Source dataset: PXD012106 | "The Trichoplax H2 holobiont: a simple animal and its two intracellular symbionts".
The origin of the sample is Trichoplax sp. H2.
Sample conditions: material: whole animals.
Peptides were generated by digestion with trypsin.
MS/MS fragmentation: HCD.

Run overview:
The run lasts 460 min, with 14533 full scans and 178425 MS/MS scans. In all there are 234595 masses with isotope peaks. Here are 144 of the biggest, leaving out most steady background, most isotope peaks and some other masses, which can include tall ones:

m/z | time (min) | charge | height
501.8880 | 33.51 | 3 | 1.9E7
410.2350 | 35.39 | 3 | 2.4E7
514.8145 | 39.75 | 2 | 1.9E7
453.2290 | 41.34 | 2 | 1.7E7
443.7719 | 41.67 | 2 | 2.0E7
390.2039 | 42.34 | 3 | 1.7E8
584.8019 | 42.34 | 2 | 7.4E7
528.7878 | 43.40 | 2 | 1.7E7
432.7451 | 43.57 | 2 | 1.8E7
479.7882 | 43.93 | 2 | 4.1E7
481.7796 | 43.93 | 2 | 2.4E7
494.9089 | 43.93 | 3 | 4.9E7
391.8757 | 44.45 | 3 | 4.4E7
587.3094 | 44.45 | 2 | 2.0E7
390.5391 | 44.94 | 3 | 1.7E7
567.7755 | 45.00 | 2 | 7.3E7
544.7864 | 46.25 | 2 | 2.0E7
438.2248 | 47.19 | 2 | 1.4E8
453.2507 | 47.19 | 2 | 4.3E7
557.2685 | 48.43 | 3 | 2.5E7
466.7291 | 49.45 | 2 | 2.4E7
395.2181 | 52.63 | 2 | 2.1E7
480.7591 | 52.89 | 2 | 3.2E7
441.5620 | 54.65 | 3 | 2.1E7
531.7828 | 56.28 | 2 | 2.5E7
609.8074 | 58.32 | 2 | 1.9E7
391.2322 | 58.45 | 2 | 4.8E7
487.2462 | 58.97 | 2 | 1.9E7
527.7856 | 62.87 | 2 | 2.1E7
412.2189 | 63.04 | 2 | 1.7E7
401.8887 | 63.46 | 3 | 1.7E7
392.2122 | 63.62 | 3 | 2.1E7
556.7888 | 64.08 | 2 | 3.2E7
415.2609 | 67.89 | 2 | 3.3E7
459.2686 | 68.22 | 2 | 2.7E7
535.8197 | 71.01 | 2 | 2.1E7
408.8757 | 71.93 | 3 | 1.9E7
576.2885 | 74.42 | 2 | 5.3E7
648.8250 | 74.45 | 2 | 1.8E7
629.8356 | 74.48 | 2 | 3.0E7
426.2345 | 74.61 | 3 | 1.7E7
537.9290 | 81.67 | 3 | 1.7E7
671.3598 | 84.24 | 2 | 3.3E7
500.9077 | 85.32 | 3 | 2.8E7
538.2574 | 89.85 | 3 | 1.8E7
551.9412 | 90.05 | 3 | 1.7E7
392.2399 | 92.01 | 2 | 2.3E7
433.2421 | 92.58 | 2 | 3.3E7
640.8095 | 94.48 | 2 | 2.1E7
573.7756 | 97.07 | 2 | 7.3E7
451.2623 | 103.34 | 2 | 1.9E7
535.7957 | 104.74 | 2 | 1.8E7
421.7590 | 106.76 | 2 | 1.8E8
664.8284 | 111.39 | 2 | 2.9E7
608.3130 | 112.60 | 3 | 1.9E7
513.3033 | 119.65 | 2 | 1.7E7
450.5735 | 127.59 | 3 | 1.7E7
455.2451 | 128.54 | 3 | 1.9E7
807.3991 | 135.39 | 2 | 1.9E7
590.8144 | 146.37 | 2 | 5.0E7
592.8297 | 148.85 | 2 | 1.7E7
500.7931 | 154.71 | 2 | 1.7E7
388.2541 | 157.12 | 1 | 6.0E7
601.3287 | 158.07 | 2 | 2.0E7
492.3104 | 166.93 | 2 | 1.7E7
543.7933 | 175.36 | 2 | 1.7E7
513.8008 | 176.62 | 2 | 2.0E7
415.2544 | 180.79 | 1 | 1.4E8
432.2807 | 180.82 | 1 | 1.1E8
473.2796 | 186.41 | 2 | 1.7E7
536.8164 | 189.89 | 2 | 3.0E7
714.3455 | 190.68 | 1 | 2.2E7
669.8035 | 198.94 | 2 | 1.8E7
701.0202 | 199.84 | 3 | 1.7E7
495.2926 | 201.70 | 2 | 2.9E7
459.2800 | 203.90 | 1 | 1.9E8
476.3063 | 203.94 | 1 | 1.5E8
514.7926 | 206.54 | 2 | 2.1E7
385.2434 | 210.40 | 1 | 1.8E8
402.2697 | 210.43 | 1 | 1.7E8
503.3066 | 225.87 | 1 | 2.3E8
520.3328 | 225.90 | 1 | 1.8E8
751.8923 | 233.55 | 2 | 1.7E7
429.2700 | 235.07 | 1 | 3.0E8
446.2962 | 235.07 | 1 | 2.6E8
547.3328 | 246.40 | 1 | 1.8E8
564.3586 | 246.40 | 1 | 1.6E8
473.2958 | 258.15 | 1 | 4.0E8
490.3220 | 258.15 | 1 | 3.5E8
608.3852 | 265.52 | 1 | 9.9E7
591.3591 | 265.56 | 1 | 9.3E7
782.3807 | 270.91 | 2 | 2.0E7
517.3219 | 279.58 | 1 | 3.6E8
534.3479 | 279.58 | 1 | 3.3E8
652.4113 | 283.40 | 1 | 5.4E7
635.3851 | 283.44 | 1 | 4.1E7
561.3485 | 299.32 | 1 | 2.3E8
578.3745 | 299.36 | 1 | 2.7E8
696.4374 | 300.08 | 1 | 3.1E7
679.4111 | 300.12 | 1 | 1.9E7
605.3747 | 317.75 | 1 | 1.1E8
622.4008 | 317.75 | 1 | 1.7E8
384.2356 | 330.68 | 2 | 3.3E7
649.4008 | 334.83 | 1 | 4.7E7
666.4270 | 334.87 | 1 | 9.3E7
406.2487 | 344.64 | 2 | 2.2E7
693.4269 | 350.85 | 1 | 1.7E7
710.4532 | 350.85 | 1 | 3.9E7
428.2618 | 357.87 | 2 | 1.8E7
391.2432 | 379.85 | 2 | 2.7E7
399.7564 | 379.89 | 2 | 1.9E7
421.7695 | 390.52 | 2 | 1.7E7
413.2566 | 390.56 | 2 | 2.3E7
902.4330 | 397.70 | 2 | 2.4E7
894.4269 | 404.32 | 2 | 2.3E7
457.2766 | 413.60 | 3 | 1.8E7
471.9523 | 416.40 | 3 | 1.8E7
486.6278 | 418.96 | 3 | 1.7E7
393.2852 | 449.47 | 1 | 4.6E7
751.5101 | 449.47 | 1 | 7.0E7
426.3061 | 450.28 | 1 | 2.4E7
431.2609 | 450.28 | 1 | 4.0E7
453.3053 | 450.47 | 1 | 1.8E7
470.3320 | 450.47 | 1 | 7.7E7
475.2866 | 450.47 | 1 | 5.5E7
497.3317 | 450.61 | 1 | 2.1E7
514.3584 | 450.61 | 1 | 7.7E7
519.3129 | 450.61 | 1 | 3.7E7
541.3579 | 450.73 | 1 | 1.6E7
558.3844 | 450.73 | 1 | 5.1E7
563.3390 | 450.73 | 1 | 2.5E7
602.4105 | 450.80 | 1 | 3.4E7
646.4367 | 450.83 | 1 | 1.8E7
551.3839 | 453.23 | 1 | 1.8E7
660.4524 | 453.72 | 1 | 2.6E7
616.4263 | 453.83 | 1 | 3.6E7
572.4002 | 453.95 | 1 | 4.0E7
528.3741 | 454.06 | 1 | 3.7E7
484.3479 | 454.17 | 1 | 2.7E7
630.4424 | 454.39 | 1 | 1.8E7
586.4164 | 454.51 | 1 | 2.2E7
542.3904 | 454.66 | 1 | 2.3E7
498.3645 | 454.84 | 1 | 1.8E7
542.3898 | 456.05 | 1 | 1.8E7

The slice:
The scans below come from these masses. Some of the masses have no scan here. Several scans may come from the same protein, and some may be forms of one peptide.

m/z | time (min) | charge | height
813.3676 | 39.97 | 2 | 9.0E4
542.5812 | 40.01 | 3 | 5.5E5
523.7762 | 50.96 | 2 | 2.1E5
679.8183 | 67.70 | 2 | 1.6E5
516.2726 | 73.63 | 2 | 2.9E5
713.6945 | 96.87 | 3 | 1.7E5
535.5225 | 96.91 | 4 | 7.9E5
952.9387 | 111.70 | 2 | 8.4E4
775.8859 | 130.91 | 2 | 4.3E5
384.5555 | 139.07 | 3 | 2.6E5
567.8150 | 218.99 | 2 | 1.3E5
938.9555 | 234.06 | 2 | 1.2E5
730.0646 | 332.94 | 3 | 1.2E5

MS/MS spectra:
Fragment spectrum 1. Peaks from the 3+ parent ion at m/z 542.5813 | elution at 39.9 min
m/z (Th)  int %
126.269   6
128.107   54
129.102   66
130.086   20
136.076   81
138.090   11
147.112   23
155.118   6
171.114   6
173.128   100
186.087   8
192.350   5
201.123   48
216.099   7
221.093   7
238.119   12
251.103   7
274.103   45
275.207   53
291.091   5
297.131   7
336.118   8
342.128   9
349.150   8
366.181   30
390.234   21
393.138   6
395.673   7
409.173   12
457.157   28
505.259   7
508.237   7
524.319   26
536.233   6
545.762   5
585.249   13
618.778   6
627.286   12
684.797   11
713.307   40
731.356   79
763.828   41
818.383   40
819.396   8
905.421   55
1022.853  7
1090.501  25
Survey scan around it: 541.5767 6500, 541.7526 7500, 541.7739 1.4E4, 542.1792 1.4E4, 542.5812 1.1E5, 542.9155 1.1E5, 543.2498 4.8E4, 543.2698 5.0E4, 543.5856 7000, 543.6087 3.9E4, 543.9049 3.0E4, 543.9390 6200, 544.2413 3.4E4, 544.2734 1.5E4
Shortlist:
#1 VTGDYGQSSPEDDKK [confident]
Source protein: MICOS complex subunit (TRIADDRAFT_58187, B3S140, Trichoplax adhaerens)
Explained peaks: 129.10 = y1-H2O, 130.09 = y1-NH3, 136.08 = Y immonium, 147.11 = y1, 173.13 = a2, 186.09 = internal GQ, 201.12 = b2, 216.10 = internal QS, 221.09 = internal YG, 274.10 = internal TGD, 275.21 = y2, 336.12 = internal GDY, 342.13 = internal PED, 349.15 = internal YGQ, 366.18 = y6 2+, 390.23 = y3, 393.14 = internal GDYG, 457.16 = internal PEDD, 505.26 = y4, 508.24 = y9-H2O 2+, 536.23 = b5, 585.25 = internal PEDDK, 627.29 = y11 2+, 684.80 = y12 2+, 713.31 = y13 2+, 731.36 = y6, 763.83 = y14 2+, 818.38 = y7, 905.42 = y8, 1090.50 = y10

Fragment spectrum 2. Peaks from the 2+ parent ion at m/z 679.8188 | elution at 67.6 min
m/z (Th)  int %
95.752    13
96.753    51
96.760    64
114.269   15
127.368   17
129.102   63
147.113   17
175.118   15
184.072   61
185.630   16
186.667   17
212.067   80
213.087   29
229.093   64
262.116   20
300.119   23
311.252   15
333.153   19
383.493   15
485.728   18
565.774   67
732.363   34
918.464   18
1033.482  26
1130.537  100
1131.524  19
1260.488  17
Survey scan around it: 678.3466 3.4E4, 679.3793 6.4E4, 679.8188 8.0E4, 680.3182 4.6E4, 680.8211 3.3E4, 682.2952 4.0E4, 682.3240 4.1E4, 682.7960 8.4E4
Shortlist:
#1 NNPDSVTDNVAGR [probable]
Source protein: PDZ domain-containing protein (TRIADDRAFT_54506, B3RS83, Trichoplax adhaerens)
Explained peaks: 175.12 = y1, 212.07 = b2-NH3, 213.09 = internal PD, 229.09 = b2, 300.12 = internal PDS, 565.77 = y11 2+, 732.36 = y7, 918.46 = y9, 1033.48 = y10, 1130.54 = y11

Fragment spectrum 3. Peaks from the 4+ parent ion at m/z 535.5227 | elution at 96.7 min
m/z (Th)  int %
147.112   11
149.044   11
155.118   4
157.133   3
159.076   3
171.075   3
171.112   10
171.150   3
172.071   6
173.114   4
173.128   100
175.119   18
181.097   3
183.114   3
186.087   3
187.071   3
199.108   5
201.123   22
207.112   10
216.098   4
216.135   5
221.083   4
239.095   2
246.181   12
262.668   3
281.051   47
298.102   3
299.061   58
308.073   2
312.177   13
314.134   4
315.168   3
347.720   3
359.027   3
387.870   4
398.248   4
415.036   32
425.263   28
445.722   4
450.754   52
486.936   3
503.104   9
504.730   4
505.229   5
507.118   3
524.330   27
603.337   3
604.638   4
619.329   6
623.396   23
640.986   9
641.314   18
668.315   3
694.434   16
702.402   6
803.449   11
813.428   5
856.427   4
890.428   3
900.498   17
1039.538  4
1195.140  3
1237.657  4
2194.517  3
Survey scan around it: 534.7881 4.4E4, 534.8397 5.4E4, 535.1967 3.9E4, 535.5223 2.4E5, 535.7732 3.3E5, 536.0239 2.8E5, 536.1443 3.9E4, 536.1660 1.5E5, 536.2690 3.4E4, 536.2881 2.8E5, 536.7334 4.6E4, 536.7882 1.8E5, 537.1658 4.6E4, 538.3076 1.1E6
Shortlist:
#1 TVQGEGDSKPTDETAVVLHR [confident]
Source protein: Alpha-mannosidase (TRIADDRAFT_60265, B3S7R6, Trichoplax adhaerens)
Explained peaks: 173.13 = a2, 175.12 = y1, 183.11 = b2-H2O, 201.12 = b2, 262.67 = y4 2+, 312.18 = y2, 314.13 = internal PTD, 347.72 = y6 2+, 398.25 = y7 2+, 425.26 = y3, 524.33 = y4, 619.33 = y11 2+, 623.40 = y5, 694.43 = y6, 1237.66 = y11
Likely co-fragmented peptide: GNPTVEVEVK [z=2] - 147.11 = y1, 172.07 = b2, 246.18 = y2, 603.34 = y5, 702.40 = y6, 803.45 = y7, 900.50 = y8

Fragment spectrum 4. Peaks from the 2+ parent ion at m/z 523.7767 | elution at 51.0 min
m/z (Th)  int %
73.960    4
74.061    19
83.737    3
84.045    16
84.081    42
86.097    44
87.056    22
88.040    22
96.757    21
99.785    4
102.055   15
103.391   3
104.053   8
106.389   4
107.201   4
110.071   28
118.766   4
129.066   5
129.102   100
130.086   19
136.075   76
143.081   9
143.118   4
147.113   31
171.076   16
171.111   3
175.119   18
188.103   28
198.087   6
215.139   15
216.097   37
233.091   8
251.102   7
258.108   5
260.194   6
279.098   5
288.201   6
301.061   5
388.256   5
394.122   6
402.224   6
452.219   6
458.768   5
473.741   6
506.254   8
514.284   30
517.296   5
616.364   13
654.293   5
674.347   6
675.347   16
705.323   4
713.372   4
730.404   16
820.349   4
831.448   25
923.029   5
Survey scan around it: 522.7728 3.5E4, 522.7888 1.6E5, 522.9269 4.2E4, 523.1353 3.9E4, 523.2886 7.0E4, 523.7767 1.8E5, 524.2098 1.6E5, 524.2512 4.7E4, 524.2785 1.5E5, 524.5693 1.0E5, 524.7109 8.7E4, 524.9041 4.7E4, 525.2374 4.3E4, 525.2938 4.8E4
Shortlist:
#1 NTTNVEQIK [confident]
Source protein: PDZ domain-containing protein (TRIADDRAFT_54506, B3RS83, Trichoplax adhaerens)
Explained peaks: 74.06 = T immonium, 84.05 = E-H2O immonium, 84.08 = K-NH3 immonium, 86.10 = L/I immonium, 87.06 = a1, 102.06 = E immonium, 129.10 = y1-H2O, 130.09 = y1-NH3, 147.11 = y1, 188.10 = a2, 198.09 = b2-H2O, 216.10 = b2, 260.19 = y2, 388.26 = y3, 517.30 = y4, 616.36 = y5, 713.37 = y6-NH3, 730.40 = y6, 831.45 = y7

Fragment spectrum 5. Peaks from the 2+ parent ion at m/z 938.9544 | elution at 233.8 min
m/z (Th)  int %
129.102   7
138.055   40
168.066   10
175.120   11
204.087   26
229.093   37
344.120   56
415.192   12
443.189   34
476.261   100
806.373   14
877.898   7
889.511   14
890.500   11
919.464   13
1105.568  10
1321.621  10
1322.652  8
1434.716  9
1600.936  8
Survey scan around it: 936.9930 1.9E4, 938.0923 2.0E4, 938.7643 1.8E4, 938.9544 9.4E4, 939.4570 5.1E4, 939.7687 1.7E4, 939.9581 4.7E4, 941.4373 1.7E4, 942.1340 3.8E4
Shortlist:
#1 NNDVISESVLTNDPGFR [confident]
Source protein: Sortilin N-terminal domain-containing protein (TRIADDRAFT_58585, B3S341, Trichoplax adhaerens)
Explained peaks: 175.12 = y1, 229.09 = b2, 344.12 = b3, 415.19 = a4, 443.19 = b4, 476.26 = y4, 806.37 = y7, 919.46 = y8, 1105.57 = y10, 1321.62 = y12, 1434.72 = y13

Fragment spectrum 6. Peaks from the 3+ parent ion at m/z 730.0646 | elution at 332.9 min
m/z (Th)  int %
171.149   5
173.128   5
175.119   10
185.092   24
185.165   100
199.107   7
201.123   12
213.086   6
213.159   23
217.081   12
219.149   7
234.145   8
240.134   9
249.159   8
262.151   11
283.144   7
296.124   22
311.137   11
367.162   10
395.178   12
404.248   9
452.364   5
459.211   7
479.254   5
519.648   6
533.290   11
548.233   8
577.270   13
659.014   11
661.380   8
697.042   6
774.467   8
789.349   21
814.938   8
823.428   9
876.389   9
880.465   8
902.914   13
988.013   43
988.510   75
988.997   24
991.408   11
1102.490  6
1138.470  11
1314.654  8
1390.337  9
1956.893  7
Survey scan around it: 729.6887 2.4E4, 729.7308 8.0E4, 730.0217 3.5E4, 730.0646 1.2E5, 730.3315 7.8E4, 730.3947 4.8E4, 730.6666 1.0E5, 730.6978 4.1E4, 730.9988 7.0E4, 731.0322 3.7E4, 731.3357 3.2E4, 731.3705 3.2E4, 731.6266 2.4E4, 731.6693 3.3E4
Shortlist: unassigned

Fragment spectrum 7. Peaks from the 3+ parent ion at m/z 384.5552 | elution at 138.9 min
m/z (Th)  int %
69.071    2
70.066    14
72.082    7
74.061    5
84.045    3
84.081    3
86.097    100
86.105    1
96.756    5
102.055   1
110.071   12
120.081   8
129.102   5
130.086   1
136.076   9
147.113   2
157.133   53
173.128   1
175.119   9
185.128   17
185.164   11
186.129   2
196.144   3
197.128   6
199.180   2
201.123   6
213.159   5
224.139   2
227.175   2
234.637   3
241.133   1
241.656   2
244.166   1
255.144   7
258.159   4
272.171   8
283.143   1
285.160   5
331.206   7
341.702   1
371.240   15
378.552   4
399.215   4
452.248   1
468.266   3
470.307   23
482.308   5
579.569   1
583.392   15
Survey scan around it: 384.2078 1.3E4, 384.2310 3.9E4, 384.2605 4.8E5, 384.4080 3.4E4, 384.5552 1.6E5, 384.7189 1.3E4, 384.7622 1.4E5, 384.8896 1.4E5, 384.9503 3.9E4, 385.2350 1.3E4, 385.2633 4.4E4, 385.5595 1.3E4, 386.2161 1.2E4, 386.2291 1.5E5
Shortlist:
#1 QLIDITHGVR [confident]
Source protein: MICOS complex subunit (TRIADDRAFT_58187, B3S140, Trichoplax adhaerens)
Explained peaks: 72.08 = V immonium, 74.06 = T immonium, 84.05 = Q-NH3 immonium, 86.10 = L/I immonium, 110.07 = H immonium, 175.12 = y1, 224.14 = b2-H2O, 234.64 = y4 2+, 285.16 = y5 2+, 331.21 = y3, 341.70 = y6 2+, 378.55 = prec-H2O 3+, 399.22 = y7 2+, 452.25 = b4-H2O, 468.27 = y4

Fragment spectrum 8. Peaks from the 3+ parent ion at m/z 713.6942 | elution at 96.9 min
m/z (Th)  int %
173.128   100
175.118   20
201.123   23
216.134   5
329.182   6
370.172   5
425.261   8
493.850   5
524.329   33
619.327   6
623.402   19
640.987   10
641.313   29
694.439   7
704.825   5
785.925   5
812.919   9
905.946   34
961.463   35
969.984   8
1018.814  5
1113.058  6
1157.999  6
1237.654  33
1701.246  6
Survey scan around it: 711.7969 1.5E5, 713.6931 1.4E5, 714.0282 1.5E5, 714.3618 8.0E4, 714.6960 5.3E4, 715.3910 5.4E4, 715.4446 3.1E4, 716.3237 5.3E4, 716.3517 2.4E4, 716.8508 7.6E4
The same neutral mass as scan 3, in a different charge state and at about the same time. Recurring here: that scan's b2, y1, y3, y4, y5, y6, y11 and y11 2+.
Shortlist:
#1 TVQGEGDSKPTDETAVVLHR [probable]
Source protein: Alpha-mannosidase (TRIADDRAFT_60265, B3S7R6, Trichoplax adhaerens)
Explained peaks: 173.13 = a2, 175.12 = y1, 201.12 = b2, 216.13 = internal SK, 329.18 = b3, 425.26 = y3, 524.33 = y4, 619.33 = y11 2+, 623.40 = y5, 694.44 = y6, 812.92 = y15 2+, 905.95 = y17 2+, 961.46 = y18-NH3 2+, 969.98 = y18 2+, 1237.65 = y11

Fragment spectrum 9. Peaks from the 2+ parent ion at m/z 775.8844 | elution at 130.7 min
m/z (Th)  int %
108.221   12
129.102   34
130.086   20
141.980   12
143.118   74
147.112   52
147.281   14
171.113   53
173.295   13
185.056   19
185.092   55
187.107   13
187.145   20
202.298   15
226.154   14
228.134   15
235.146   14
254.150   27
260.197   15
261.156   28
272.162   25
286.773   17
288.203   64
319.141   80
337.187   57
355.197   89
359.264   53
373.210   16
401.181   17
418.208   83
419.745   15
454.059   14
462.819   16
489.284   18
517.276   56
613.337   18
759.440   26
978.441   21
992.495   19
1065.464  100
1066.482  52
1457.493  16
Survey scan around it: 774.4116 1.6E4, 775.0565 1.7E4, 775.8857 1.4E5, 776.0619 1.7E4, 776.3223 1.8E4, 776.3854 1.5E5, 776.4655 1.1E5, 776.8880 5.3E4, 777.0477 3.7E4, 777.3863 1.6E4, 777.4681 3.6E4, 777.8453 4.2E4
Shortlist:
#1 GLTTLSSSLNSNDNK [confident]
Source protein: MICOS complex subunit (TRIADDRAFT_58187, B3S140, Trichoplax adhaerens)
Explained peaks: 129.10 = y1-H2O, 130.09 = y1-NH3, 143.12 = a2, 147.11 = y1, 171.11 = b2, 254.15 = b3-H2O, 261.16 = y2, 272.16 = b3, 355.20 = b4-H2O, 373.21 = b4, 978.44 = y9, 1065.46 = y10

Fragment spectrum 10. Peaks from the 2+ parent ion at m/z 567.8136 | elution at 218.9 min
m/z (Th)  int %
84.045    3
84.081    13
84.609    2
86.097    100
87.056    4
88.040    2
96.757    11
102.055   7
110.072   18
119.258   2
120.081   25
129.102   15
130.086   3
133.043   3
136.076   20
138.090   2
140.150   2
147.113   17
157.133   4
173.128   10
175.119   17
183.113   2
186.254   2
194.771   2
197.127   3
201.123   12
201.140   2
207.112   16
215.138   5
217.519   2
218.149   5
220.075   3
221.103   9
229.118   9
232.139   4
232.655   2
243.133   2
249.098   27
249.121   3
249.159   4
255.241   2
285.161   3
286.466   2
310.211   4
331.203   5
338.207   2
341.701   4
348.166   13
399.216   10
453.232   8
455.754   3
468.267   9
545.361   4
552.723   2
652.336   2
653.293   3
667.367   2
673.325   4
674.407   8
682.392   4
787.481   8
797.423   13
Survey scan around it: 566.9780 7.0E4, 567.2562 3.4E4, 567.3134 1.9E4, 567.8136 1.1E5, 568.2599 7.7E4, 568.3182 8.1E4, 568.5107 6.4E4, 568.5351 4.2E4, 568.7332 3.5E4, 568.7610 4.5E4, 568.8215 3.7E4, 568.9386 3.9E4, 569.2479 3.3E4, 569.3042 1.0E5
Against scan 7, the neutral mass is about 17.03 Da lighter. Shared peaks include that scan's y1, y3, y4, y5 2+, y6 2+ and y7 2+.
Shortlist:
#1 (-17.03)-QLIDITHGVR [probable]
Source protein: MICOS complex subunit (TRIADDRAFT_58187, B3S140, Trichoplax adhaerens)
Explained peaks: 84.05 = a1, 86.10 = L/I immonium, 88.04 = D immonium, 110.07 = H immonium, 175.12 = y1, 197.13 = a2, 201.12 = internal ID-CO, 207.11 = b2-H2O, 215.14 = internal IT, 229.12 = internal ID, 285.16 = y5 2+, 310.21 = a3, 331.20 = y3, 338.21 = b3, 341.70 = y6 2+, 399.22 = y7 2+, 453.23 = b4, 455.75 = y8 2+, 468.27 = y4, 667.37 = b6, 682.39 = y6, 797.42 = y7

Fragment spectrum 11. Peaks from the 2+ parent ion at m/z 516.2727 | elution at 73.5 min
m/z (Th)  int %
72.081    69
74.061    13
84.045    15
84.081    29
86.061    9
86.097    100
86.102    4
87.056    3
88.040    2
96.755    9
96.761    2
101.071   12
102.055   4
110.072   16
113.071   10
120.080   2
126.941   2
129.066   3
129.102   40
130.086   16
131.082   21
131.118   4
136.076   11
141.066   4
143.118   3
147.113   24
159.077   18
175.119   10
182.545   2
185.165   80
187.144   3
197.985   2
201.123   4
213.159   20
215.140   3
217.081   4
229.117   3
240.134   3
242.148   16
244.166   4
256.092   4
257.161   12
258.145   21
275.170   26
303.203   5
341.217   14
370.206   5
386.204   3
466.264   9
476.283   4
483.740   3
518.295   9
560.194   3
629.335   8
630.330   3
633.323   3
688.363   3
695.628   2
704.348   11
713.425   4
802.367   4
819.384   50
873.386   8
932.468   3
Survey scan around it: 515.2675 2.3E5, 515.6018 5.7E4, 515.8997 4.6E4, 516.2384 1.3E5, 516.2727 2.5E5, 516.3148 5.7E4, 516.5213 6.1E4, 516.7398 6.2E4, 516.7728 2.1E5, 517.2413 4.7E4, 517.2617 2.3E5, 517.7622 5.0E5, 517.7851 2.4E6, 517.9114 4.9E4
Shortlist:
#1 VLDADGNSIK [confident]
Source protein: Alpha-mannosidase (TRIADDRAFT_60265, B3S7R6, Trichoplax adhaerens)
Explained peaks: 72.08 = V immonium, 84.08 = K-NH3 immonium, 86.10 = L/I immonium, 87.06 = N immonium, 88.04 = D immonium, 129.10 = y1-H2O, 130.09 = y1-NH3, 147.11 = y1, 185.17 = a2, 201.12 = internal SI, 213.16 = b2, 229.12 = internal LD, 518.30 = y5, 633.32 = y6, 704.35 = y7, 802.37 = y8-NH3, 819.38 = y8, 932.47 = y9

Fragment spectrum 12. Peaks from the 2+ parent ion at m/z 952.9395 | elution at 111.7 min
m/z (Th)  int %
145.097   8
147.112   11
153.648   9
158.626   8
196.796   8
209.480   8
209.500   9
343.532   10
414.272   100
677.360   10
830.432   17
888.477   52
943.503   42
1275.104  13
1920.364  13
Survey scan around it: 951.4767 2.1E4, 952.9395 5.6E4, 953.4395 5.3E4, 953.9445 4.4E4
Shortlist:
#1 TASNSENEELEDTAPAVK [possible]
Source protein: MICOS complex subunit (TRIADDRAFT_58187, B3S140, Trichoplax adhaerens), if the peptide is right
Explained peaks: 145.10 = a2, 147.11 = y1, 414.27 = y4, 830.43 = y8, 943.50 = y9

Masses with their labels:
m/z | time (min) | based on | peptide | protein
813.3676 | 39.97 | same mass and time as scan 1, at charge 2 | VTGDYGQSSPEDDKK | MICOS complex subunit (B3S140)
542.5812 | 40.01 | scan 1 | VTGDYGQSSPEDDKK | MICOS complex subunit (B3S140)
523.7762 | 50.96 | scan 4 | NTTNVEQIK | PDZ domain-containing protein (B3RS83)
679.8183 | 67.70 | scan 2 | NNPDSVTDNVAGR | PDZ domain-containing protein (B3RS83)
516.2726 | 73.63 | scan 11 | VLDADGNSIK | Alpha-mannosidase (B3S7R6)
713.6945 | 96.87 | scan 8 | TVQGEGDSKPTDETAVVLHR | Alpha-mannosidase (B3S7R6)
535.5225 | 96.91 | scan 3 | TVQGEGDSKPTDETAVVLHR | Alpha-mannosidase (B3S7R6)
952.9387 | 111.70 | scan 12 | TASNSENEELEDTAPAVK (uncertain) | MICOS complex subunit (B3S140), if the peptide is right
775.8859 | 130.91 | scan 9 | GLTTLSSSLNSNDNK | MICOS complex subunit (B3S140)
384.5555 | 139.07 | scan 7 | QLIDITHGVR | MICOS complex subunit (B3S140)
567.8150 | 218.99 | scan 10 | (-17.03)-QLIDITHGVR | MICOS complex subunit (B3S140)
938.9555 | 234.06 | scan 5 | NNDVISESVLTNDPGFR | Sortilin N-terminal domain-containing protein (B3S341)
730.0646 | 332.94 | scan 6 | unassigned | -

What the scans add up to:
- Scans 1, 7, 9 and 10: 3 peptides of MICOS complex subunit (TRIADDRAFT_58187, B3S140, Trichoplax adhaerens). These scans cover residues 78-87, 202-216 and 296-310 of its 334 residues. Scan 12 may belong here too.
- Scans 2 and 4: 2 peptides of PDZ domain-containing protein (TRIADDRAFT_54506, B3RS83, Trichoplax adhaerens). These scans cover residues 115-127 and 803-811 of its 1088 residues.
- Scans 3, 8 and 11: 2 peptides of Alpha-mannosidase (TRIADDRAFT_60265, B3S7R6, Trichoplax adhaerens). These scans cover residues 641-650 and 1022-1041 of its 1113 residues.